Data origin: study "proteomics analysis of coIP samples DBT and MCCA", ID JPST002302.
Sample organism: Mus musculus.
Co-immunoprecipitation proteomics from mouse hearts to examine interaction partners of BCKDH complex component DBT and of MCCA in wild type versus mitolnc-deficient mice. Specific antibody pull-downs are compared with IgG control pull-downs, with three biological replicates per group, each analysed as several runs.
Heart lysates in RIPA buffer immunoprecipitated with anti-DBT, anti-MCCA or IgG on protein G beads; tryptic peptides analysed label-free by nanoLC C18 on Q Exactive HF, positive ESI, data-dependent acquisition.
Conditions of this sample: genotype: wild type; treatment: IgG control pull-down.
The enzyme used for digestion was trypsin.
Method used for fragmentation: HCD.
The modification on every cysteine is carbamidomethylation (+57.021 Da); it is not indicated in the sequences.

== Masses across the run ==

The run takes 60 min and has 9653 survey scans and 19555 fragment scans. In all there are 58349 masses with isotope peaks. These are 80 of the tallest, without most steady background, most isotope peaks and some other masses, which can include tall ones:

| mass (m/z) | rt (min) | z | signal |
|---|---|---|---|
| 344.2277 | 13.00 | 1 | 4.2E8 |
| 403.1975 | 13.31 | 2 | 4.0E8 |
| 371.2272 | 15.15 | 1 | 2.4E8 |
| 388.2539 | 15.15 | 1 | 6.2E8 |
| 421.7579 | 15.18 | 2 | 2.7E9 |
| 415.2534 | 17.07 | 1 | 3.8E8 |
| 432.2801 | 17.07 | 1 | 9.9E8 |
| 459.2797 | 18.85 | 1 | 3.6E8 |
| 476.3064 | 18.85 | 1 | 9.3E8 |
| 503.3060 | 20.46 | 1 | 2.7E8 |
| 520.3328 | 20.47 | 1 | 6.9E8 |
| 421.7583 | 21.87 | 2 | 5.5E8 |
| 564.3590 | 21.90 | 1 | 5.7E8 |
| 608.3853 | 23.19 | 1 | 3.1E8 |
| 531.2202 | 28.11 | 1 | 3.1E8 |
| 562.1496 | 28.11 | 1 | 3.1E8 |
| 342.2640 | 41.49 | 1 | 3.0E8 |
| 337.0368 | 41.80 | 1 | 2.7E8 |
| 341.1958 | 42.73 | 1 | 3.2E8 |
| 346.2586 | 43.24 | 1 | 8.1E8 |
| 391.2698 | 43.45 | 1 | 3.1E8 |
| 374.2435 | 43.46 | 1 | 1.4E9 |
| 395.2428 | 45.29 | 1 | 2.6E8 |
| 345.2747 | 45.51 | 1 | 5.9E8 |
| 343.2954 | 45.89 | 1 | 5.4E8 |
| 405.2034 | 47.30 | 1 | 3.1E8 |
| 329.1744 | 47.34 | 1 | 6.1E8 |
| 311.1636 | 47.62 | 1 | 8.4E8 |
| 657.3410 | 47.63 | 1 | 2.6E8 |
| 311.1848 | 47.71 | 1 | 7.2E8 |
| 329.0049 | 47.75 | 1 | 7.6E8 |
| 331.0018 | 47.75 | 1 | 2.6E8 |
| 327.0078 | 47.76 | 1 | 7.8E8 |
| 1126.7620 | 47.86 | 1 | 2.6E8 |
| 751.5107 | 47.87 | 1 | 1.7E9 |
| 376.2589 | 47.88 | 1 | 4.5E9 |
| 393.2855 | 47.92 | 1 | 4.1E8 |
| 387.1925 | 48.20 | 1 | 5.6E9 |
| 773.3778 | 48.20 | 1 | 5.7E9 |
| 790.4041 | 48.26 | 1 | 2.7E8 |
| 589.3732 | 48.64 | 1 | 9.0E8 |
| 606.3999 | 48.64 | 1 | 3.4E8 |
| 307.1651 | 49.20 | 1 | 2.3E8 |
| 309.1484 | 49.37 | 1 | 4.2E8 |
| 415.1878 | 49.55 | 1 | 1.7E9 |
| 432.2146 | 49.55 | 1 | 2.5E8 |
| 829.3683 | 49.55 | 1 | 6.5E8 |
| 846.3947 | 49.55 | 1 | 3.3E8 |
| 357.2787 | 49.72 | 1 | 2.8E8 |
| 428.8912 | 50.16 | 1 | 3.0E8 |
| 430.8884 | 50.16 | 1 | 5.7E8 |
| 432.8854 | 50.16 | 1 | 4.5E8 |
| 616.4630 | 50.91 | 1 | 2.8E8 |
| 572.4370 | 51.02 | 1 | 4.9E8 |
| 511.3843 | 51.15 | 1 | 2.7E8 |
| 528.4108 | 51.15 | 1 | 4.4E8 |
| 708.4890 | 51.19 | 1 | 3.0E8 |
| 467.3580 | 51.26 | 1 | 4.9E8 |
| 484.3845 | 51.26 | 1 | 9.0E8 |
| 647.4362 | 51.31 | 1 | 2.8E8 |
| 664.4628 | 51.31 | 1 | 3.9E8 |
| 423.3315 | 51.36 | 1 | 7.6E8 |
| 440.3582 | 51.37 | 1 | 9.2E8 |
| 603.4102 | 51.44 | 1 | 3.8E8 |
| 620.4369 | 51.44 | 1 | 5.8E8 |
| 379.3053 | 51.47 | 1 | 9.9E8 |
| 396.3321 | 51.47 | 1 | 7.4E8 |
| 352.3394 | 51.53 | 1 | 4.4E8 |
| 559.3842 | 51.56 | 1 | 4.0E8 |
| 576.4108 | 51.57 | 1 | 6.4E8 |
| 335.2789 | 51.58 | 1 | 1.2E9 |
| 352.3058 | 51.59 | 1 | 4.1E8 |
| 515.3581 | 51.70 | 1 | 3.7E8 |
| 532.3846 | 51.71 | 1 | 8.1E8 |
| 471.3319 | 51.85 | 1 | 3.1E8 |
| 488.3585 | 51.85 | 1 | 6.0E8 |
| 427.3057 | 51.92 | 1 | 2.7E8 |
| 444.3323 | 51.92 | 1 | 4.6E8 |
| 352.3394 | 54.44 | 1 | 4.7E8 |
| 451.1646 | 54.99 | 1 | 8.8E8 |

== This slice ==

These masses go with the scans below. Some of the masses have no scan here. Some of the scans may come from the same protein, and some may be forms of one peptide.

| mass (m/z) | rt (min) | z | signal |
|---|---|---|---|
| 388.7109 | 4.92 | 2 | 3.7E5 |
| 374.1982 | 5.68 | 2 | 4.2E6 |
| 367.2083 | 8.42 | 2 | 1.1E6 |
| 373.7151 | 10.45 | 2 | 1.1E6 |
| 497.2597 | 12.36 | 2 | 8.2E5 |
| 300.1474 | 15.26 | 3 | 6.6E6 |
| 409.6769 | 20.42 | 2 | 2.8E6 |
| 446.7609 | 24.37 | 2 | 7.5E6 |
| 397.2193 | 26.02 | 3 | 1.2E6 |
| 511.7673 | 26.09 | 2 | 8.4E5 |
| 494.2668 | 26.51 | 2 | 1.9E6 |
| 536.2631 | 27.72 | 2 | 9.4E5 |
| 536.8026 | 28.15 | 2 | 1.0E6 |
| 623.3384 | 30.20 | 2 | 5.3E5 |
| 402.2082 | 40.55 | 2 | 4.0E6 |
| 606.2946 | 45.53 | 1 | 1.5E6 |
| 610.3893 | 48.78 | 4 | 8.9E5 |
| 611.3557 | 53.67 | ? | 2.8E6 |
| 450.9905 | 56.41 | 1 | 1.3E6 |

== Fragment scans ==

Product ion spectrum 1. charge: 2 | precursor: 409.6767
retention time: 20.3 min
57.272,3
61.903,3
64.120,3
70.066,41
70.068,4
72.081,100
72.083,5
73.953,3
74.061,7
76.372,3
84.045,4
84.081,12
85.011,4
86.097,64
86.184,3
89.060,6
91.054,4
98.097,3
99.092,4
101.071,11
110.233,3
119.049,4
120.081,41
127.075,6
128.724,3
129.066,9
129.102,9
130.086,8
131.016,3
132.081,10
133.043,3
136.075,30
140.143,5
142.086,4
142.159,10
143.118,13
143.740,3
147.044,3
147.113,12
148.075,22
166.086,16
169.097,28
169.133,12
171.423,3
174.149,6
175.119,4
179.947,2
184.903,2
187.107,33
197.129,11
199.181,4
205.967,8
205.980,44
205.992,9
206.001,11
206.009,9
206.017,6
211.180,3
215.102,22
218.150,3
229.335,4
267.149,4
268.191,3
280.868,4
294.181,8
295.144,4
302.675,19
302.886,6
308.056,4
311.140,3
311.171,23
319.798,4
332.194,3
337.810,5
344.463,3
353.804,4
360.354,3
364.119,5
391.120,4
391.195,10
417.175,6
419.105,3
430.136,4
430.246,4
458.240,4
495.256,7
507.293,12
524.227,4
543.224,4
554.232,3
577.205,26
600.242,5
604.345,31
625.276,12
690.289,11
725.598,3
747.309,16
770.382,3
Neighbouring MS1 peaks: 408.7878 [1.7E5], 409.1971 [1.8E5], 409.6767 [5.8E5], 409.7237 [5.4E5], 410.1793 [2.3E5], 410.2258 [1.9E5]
Marked peaks: 147.113 [y1+]; 690.289 [y6+]; 747.309 [y7+]; 129.066 [b2+]; 129.102 [y1-H2O+]; 130.086 [y1-NH3+]; 187.107 [y2-NH3+]; 101.071 [a2+]; 70.066 [imm(P)]; 84.081 [imm(K-NH3)]; 133.043 [imm(C(cam))]
Top candidate: AGCDNPGK [0.85]
Protein: Frizzled-10 (Fzd10, Q8BKG4)

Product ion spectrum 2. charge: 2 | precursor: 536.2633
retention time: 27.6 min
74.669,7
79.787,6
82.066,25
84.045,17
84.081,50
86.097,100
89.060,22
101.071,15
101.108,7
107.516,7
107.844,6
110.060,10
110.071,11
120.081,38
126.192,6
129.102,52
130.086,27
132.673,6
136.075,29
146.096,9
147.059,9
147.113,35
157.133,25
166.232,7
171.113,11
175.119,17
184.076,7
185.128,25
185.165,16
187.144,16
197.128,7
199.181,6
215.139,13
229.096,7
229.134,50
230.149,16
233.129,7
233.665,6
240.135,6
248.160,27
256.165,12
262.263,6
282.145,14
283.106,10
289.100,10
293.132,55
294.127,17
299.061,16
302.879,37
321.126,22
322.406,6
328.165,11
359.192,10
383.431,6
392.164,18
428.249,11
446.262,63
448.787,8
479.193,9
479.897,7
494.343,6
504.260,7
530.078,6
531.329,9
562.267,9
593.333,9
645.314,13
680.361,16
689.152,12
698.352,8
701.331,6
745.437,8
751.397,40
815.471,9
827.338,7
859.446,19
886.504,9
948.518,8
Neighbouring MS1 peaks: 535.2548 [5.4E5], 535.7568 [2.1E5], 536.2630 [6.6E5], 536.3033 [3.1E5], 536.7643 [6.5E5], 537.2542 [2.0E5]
Marked peaks: 147.113 [y1+]; 248.160 [y2+]; 446.262 [y4+]; 593.333 [y5+]; 680.361 [y6+]; 751.397 [y7+]; 321.126 [b2+]; 392.164 [b3+]; 479.193 [b4+]; 129.102 [y1-H2O+]; 130.086 [y1-NH3+]; 230.149 [y2-H2O+]; 428.249 [y4-H2O+]; 328.165 [b3-CH4SO+]; 562.267 [b5-CH4SO+]; 293.132 [a2+]; 504.260 [prec-CH4SO++]; 84.081 [imm(K-NH3)]; 101.108 [imm(K)]; 120.081 [imm(F)]
Top candidate: (+26.02)-M(+15.99)FASFPTTK [0.85]
Protein: Hemoglobin subunit alpha (Hba, P01942) (or a close relative)

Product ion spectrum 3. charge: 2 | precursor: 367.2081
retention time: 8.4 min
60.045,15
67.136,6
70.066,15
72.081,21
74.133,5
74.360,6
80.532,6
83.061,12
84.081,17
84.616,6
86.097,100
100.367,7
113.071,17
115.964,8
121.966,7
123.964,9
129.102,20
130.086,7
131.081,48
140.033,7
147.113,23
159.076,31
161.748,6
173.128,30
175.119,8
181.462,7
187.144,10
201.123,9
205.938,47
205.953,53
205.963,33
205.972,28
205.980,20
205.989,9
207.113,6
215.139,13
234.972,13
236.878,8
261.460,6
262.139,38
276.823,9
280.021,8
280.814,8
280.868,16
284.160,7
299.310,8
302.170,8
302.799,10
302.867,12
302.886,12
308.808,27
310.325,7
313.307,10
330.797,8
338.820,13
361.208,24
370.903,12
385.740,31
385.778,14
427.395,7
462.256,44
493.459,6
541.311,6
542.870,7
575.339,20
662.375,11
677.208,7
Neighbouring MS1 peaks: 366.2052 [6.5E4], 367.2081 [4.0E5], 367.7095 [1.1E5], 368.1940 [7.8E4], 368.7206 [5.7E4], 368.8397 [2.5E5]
Marked peaks: 147.113 [y1+]; 262.139 [y2+]; 361.208 [y3+]; 462.256 [y4+]; 575.339 [y5+]; 662.375 [y6+]; 159.076 [b2+]; 129.102 [y1-H2O+]; 130.086 [y1-NH3+]; 131.081 [a2+]; 284.160 [int SLT-H2O]; 302.170 [int SLT]; 60.045 [imm(S)]; 72.081 [imm(V)]; 84.081 [imm(K-NH3)]; 86.097 [imm(L/I)]
Top candidate: ASLTVDK [0.99]
Protein: Anti-acid phosphatase variable heavy chain 18 (A2MY49)

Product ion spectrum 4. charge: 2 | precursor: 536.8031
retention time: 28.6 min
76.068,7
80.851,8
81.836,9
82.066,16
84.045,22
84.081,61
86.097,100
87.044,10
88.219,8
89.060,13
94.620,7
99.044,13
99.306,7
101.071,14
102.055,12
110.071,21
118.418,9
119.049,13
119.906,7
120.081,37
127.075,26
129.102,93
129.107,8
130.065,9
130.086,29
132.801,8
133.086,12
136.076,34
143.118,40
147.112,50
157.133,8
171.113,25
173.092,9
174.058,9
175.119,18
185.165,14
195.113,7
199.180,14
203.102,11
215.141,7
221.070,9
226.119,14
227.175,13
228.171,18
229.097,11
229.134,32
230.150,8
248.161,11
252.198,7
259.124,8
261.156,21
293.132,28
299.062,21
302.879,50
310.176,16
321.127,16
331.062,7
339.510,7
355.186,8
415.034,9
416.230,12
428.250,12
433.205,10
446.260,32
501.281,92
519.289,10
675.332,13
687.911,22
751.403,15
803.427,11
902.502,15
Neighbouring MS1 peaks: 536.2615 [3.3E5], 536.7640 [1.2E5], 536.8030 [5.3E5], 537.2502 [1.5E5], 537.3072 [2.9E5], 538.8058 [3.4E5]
Marked peaks: 147.112 [y1+]; 261.156 [y2+]; 433.205 [y4+]; 675.332 [y6+]; 803.427 [y7+]; 902.502 [y8+]; 501.281 [y9++]; 171.113 [b2+]; 129.102 [y1-H2O+]; 130.086 [y1-NH3+]; 143.118 [a2+]; 428.250 [int KLEG]; 84.045 [imm(E-H2O)]; 84.081 [imm(K-NH3)]; 86.097 [imm(L/I)]; 102.055 [imm(E)]
Top candidate: AVVKLEGDNK [0.99]
Protein: Fatty acid-binding protein, liver (Fabp1, P12710)

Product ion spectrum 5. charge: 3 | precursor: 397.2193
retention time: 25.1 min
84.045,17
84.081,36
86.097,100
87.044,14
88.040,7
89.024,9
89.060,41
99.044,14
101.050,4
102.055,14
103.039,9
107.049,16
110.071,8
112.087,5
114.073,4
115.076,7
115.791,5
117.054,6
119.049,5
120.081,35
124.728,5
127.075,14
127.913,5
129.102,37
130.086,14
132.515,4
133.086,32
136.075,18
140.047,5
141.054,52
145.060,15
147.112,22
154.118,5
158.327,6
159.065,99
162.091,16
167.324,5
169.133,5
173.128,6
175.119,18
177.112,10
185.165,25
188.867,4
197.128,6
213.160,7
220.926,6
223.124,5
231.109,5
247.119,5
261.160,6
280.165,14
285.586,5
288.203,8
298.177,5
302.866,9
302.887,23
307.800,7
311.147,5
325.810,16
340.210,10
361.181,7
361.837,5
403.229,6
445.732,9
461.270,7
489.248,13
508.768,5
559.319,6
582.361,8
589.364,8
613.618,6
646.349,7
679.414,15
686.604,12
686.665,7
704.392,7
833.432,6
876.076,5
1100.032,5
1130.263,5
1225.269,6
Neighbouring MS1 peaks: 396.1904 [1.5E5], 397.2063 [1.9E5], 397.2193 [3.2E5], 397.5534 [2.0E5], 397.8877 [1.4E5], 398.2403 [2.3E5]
Marked peaks: 147.112 [y1+]; 461.270 [y4+]; 589.364 [y5+]; 704.392 [y6+]; 833.432 [y7+]; 445.732 [y8++]; 489.248 [y9++]; 213.160 [b2+]; 129.102 [y1-H2O+]; 130.086 [y1-NH3+]; 185.165 [a2+]; 84.045 [imm(E-H2O)]; 84.081 [imm(K-NH3)]; 86.097 [imm(L/I)]; 88.040 [imm(D)]; 102.055 [imm(E)]
Top candidate: VLSGEDKSNIK [0.99]
Protein: Hemoglobin subunit alpha (Hba, P01942) (or a close relative)

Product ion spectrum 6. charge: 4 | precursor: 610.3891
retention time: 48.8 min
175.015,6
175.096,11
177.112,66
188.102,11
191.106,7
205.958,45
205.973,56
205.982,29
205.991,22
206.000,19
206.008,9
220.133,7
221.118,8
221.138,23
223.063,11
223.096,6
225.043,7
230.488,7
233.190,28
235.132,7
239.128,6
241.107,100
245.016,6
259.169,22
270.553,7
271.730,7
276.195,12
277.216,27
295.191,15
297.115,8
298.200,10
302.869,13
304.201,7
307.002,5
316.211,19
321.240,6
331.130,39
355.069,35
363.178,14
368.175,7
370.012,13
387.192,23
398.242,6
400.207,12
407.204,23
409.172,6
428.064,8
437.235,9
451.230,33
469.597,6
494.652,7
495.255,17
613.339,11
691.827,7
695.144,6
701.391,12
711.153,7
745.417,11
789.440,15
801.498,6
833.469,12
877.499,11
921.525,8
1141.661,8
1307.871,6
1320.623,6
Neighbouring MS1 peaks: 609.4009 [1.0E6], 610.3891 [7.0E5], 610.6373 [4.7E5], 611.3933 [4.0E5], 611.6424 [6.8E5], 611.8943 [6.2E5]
Marked peaks: none
Top candidate: no peptide assigned

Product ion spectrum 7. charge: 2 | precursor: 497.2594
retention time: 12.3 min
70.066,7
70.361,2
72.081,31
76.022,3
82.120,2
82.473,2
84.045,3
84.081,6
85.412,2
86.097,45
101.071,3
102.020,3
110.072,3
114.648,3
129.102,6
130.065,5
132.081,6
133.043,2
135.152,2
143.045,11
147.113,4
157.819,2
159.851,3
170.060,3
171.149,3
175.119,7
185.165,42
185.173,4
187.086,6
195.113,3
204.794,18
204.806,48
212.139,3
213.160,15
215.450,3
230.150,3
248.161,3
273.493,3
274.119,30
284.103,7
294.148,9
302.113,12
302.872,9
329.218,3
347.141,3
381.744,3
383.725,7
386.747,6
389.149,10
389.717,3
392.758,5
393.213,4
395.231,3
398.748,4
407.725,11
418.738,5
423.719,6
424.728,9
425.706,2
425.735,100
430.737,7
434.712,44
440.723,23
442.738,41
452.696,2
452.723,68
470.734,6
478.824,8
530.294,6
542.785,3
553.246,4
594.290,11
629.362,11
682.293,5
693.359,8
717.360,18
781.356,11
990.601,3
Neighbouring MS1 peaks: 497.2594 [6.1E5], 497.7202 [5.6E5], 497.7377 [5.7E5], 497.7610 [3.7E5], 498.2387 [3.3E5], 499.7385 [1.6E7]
Marked peaks: 147.113 [y1+]; 294.148 [y2+]; 393.213 [y3+]; 553.246 [y4+]; 682.293 [y5+]; 781.356 [y6+]; 213.160 [b2+]; 129.102 [y1-H2O+]; 230.150 [y2-CH4SO+]; 329.218 [y3-CH4SO+]; 717.360 [y6-CH4SO+]; 185.165 [a2+]; 389.149 [int VEC]; 72.081 [imm(V)]; 84.045 [imm(E-H2O)]; 84.081 [imm(K-NH3)]; 86.097 [imm(L/I)]; 133.043 [imm(C(cam))]
Top candidate: LVVECVM(+15.99)K [0.99]
Protein: Fatty acid-binding protein, adipocyte (Fabp4, P04117)

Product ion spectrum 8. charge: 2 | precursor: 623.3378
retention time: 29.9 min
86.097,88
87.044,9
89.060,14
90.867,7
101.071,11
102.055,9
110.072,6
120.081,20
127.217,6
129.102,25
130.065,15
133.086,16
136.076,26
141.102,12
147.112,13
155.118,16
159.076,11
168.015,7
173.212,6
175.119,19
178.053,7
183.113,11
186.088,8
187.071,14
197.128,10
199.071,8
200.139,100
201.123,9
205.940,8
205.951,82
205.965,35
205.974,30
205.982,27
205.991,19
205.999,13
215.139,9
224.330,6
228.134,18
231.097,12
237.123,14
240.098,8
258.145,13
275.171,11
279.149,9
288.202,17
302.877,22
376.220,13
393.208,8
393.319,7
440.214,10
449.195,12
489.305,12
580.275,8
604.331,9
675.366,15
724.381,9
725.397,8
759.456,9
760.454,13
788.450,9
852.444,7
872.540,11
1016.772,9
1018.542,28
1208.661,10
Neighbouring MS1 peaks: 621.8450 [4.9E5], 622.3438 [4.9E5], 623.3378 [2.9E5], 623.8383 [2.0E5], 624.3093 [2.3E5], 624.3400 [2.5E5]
Marked peaks: 147.112 [y1+]; 275.171 [y2+]; 376.220 [y3+]; 489.305 [y4+]; 604.331 [y5+]; 675.366 [y6+]; 788.450 [y7+]; 1018.542 [y9+]; 228.134 [b2+]; 129.102 [y1-H2O+]; 258.145 [y2-NH3+]; 440.214 [b4-H2O+]; 852.444 [b8-H2O+]; 200.139 [a2+]; 86.097 [imm(L/I)]; 101.071 [imm(Q)]; 102.055 [imm(E)]
Top candidate: NITEIADLTQK [0.99]
Protein: Troponin I, cardiac muscle (Tnni3, P48787)

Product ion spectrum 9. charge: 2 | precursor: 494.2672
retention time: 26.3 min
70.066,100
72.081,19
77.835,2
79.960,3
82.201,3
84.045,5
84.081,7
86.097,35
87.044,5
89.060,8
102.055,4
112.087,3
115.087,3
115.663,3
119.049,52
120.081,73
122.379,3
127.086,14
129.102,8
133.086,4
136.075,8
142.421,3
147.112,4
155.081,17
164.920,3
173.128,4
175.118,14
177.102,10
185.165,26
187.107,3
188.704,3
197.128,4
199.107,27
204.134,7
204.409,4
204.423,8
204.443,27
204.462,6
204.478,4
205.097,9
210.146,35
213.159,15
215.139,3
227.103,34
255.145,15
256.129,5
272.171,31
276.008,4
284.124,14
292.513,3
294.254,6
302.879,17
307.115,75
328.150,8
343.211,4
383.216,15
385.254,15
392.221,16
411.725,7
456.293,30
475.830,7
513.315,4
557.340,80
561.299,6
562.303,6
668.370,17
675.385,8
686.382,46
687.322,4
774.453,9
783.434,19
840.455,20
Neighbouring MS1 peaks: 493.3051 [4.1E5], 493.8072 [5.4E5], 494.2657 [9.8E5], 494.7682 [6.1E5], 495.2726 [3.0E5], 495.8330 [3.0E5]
Marked peaks: 175.118 [y1+]; 272.171 [y2+]; 385.254 [y3+]; 456.293 [y4+]; 557.340 [y5+]; 686.382 [y6+]; 783.434 [y7+]; 392.221 [y7++]; 840.455 [y8+]; 205.097 [b2+]; 255.145 [y2-NH3+]; 668.370 [y6-H2O+]; 383.216 [y7-H2O++]; 411.725 [y8-H2O++]; 177.102 [a2+]; 127.086 [int GP-CO]; 155.081 [int GP]; 199.107 [int PE-CO]; 227.103 [int PE]; 284.124 [int GPE]; 328.150 [int PET]; 70.066 [imm(P)]; 84.045 [imm(E-H2O)]; 86.097 [imm(L/I)]; 102.055 [imm(E)]; 112.087 [imm(R-NH3)]; 120.081 [imm(F)]
Top candidate: FGPETAIPR [0.99]
Protein: Coenzyme Q-binding protein COQ10 homolog B, mitochondrial (Coq10a, E9Q3H6)

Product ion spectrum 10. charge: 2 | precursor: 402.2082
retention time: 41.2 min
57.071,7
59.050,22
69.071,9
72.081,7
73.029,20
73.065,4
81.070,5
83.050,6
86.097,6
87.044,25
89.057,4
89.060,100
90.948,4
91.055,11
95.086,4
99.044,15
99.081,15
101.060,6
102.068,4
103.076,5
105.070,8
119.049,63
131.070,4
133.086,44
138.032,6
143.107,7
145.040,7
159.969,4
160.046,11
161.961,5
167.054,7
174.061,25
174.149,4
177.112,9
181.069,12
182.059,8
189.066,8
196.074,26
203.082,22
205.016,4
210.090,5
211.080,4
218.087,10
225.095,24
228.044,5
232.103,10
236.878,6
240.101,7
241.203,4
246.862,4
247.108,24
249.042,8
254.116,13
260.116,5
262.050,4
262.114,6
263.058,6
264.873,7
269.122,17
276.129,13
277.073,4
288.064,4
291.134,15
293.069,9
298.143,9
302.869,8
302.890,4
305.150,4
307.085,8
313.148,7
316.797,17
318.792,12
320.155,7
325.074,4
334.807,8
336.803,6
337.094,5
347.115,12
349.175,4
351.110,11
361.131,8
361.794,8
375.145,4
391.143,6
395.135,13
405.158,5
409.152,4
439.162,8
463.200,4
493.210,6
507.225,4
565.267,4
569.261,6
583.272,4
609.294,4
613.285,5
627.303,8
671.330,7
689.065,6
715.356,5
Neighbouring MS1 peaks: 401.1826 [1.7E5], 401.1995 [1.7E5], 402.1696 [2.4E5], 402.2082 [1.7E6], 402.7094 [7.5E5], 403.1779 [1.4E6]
Marked peaks: none
Top candidate: no confident match

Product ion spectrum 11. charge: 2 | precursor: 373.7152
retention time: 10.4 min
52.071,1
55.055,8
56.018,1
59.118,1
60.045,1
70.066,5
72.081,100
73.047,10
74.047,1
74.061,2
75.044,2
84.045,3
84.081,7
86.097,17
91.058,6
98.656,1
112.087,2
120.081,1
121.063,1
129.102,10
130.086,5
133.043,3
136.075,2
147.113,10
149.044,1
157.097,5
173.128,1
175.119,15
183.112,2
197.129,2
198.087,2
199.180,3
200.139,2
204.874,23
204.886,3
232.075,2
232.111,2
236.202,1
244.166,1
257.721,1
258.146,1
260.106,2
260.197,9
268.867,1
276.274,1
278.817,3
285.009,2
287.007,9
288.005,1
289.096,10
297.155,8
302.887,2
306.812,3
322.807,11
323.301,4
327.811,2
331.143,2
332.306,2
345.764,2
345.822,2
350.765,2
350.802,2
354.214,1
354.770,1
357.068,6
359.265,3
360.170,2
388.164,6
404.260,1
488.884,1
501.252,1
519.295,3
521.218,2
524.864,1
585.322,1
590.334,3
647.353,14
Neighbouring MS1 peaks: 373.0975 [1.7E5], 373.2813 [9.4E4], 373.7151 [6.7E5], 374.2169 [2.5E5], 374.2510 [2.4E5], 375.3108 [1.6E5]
Marked peaks: 147.113 [y1+]; 260.197 [y2+]; 359.265 [y3+]; 519.295 [y4+]; 590.334 [y5+]; 647.353 [y6+]; 157.097 [b2+]; 388.164 [b4+]; 130.086 [y1-NH3+]; 129.102 [a2+]; 200.139 [a3+]; 360.170 [a4+]; 232.075 [int AC]; 232.111 [int CV-CO]; 260.106 [int CV]; 289.096 [int GAC]; 331.143 [int ACV]; 72.081 [imm(V)]; 84.081 [imm(K-NH3)]; 86.097 [imm(L/I)]; 133.043 [imm(C(cam))]
Top candidate: VGACVLK [0.99]
Protein: Prostamide/prostaglandin F synthase (Prxl2b, Q9DB60)

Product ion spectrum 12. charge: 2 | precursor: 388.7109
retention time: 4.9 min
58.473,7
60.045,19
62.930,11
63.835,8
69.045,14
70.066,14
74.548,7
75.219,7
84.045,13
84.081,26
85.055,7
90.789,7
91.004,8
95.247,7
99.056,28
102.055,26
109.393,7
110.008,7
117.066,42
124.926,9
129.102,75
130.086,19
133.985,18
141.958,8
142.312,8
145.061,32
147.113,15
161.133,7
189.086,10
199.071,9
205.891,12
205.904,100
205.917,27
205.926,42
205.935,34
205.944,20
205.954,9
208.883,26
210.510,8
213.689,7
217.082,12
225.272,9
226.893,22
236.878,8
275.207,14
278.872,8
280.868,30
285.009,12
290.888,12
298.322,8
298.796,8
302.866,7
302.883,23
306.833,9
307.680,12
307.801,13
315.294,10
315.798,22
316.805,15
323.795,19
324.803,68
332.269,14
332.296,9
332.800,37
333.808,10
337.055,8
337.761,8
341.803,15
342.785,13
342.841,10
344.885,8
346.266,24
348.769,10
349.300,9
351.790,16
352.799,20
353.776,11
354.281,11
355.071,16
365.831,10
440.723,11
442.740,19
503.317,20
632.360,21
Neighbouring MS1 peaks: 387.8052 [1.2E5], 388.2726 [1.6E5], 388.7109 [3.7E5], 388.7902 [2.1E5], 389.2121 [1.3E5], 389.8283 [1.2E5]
Marked peaks: 147.113 [y1+]; 275.207 [y2+]; 503.317 [y4+]; 632.360 [y5+]; 145.061 [b2+]; 129.102 [y1-H2O+]; 130.086 [y1-NH3+]; 307.680 [y5-H2O++]; 117.066 [a2+]; 60.045 [imm(S)]; 84.045 [imm(E-H2O)]; 84.081 [imm(K-NH3)]; 102.055 [imm(E)]
Top candidate: GSEDLKK [0.90]
Protein: Myoglobin (Mb, P04247)

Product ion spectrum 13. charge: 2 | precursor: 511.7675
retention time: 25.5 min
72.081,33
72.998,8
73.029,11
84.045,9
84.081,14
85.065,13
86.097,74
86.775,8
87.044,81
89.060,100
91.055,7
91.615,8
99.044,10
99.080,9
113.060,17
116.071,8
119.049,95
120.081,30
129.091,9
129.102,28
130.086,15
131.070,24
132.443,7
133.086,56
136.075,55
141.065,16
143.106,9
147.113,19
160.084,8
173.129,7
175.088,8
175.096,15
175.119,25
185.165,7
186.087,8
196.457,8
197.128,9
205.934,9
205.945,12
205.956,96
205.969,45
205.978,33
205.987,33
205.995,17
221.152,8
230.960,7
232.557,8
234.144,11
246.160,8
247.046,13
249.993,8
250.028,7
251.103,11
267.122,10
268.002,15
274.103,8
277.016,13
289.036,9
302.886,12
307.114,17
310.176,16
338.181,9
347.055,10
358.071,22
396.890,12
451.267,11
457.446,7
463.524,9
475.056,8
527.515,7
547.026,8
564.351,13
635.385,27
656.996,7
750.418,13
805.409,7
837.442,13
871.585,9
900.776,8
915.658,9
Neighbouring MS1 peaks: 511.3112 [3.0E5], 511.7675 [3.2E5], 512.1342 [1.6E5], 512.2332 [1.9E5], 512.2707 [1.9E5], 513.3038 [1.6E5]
Marked peaks: 175.119 [y1+]; 338.181 [y2+]; 451.267 [y3+]; 564.351 [y4+]; 635.385 [y5+]; 750.418 [y6+]; 837.442 [y7+]; 186.087 [b3+]; 86.097 [imm(L/I)]; 136.075 [imm(Y)]
Top candidate: GGASDALLYR [0.99]
Protein: Cytochrome c oxidase subunit 7A2, mitochondrial (Cox7a2, P48771)

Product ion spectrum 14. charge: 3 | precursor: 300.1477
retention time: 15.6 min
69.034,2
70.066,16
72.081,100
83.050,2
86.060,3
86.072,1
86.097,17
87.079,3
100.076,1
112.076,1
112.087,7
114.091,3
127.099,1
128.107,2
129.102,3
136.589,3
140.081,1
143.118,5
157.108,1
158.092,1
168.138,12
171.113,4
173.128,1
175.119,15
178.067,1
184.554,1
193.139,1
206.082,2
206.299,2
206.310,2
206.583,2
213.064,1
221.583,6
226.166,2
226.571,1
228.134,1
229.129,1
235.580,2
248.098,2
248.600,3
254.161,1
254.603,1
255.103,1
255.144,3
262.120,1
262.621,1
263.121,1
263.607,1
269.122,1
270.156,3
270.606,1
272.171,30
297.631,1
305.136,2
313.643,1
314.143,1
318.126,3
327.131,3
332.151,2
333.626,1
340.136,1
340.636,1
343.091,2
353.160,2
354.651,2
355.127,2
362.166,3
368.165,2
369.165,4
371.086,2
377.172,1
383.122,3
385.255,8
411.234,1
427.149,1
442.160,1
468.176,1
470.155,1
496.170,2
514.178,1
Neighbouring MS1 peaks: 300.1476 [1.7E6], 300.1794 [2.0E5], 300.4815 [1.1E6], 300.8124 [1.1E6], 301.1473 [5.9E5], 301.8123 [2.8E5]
Marked peaks: 175.119 [y1+]; 171.113 [b2+]; 157.108 [y1-H2O+]; 158.092 [y1-NH3+]; 143.118 [a2+]; 72.081 [imm(V)]; 86.097 [imm(L/I)]; 112.087 [imm(R-NH3)]
Top candidate: LGCM(+15.99)FVR [0.60]
Protein: Alpha/beta hydrolase domain-containing protein 17C (Abhd17c, Q8VCV1), if the peptide is right

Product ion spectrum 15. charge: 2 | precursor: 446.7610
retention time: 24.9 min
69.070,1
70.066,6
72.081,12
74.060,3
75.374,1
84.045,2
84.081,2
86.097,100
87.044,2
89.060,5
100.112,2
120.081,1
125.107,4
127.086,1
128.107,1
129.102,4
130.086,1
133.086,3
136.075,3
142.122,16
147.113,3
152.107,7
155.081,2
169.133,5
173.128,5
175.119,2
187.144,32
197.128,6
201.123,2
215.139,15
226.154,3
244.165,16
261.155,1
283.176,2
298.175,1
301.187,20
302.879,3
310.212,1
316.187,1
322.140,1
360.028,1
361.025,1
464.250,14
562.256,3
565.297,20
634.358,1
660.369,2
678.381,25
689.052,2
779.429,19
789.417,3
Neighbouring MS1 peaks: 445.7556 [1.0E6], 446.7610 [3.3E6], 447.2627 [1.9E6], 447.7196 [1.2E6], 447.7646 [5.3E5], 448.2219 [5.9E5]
Marked peaks: 147.113 [y1+]; 244.165 [y2+]; 301.187 [y3+]; 464.250 [y4+]; 565.297 [y5+]; 678.381 [y6+]; 779.429 [y7+]; 215.139 [b2+]; 129.102 [y1-H2O+]; 130.086 [y1-NH3+]; 226.154 [y2-H2O+]; 283.176 [y3-H2O+]; 660.369 [y6-H2O+]; 197.128 [b2-H2O+]; 310.212 [b3-H2O+]; 187.144 [a2+]; 127.086 [int GP-CO]; 155.081 [int GP]; 298.175 [int TIT-H2O]; 316.187 [int TIT]; 322.140 [int TYG]; 70.066 [imm(P)]; 74.060 [imm(T)]; 84.081 [imm(K-NH3)]; 86.097 [imm(L/I)]; 136.075 [imm(Y)]
Top candidate: LTITYGPK [0.99]
Protein: Fatty acid-binding protein, liver (Fabp1, P12710)

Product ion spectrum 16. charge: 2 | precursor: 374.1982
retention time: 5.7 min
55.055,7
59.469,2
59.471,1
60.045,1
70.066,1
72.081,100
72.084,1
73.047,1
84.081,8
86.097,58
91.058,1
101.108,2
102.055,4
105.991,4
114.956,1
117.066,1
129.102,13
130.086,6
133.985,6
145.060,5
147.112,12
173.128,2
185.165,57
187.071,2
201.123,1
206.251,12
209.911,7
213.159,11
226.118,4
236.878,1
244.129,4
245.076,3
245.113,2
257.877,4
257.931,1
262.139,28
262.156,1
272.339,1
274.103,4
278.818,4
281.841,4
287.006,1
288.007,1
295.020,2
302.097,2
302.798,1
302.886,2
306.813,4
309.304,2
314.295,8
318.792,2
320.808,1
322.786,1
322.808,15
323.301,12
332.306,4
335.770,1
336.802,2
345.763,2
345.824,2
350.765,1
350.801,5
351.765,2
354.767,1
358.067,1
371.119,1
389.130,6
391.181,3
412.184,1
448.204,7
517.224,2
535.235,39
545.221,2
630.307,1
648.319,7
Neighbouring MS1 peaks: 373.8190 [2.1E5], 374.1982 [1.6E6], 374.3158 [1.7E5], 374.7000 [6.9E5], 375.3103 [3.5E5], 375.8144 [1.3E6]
Against scan 5, the neutral mass is about 442.25 Da lighter. Shared peaks include scan 5's b2+ and y1+. Shifted by that mass: that scan's y6+ to 262.139 (y2+ here), y7+ to 391.181 (y3+ here).
Marked peaks: 147.112 [y1+]; 262.139 [y2+]; 391.181 [y3+]; 448.204 [y4+]; 535.235 [y5+]; 648.319 [y6+]; 213.159 [b2+]; 129.102 [y1-H2O+]; 130.086 [y1-NH3+]; 244.129 [y2-H2O+]; 245.113 [y2-NH3+]; 517.224 [y5-H2O+]; 630.307 [y6-H2O+]; 185.165 [a2+]; 117.066 [int SG-CO]; 145.060 [int SG]; 173.128 [int LS-CO]; 187.071 [int GE]; 201.123 [int LS]; 245.076 [int ED]; 274.103 [int SGE]; 302.097 [int GED]; 389.130 [int SGED]; 60.045 [imm(S)]; 72.081 [imm(V)]; 84.081 [imm(K-NH3)]; 86.097 [imm(L/I)]; 101.108 [imm(K)]; 102.055 [imm(E)]
Top candidate: VLSGEDK [0.99]
Protein: Hemoglobin subunit alpha (Hba, P01942) (or a close relative)

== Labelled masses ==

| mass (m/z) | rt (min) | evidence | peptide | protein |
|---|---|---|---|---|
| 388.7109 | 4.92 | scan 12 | GSEDLKK | Mb |
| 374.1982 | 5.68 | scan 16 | VLSGEDK | Hba (or a close relative) |
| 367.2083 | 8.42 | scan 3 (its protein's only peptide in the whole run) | ASLTVDK | Anti-acid phosphatase variable heavy chain 18 (A2MY49) (rests on one peptide) |
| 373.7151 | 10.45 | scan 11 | VGACVLK | Prxl2b |
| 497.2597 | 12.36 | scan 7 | LVVECVM(+15.99)K | Fabp4 |
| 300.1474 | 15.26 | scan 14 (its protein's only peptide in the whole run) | LGCM(+15.99)FVR (uncertain) | Abhd17c, if the peptide is right (rests on one peptide) |
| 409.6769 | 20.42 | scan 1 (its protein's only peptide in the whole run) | AGCDNPGK | Fzd10 (rests on one peptide) |
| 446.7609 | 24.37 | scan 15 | LTITYGPK | Fabp1 |
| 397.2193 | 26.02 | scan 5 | VLSGEDKSNIK | Hba (or a close relative) |
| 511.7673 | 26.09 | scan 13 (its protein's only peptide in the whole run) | GGASDALLYR | Cox7a2 (rests on one peptide) |
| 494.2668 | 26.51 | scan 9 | FGPETAIPR | Coq10a |
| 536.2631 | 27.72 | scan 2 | (+26.02)-M(+15.99)FASFPTTK | Hba (or a close relative) |
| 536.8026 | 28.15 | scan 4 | AVVKLEGDNK | Fabp1 |
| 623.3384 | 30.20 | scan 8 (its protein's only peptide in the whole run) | NITEIADLTQK | Tnni3 (rests on one peptide) |
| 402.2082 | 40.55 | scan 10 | no label | - |
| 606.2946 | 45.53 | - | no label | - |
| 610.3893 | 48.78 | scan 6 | no label | - |
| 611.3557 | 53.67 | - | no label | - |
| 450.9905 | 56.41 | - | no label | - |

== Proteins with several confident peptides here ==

- Scans 2, 5 and 16: 3 peptides of Hemoglobin subunit alpha (Hba, P01942). These scans cover residues 2-12 and 33-41 of its 142 residues.
- Scans 4 and 15: 2 peptides of Fatty acid-binding protein, liver (Fabp1, P12710). These scans cover residues 50-57 and 81-90 of its 127 residues.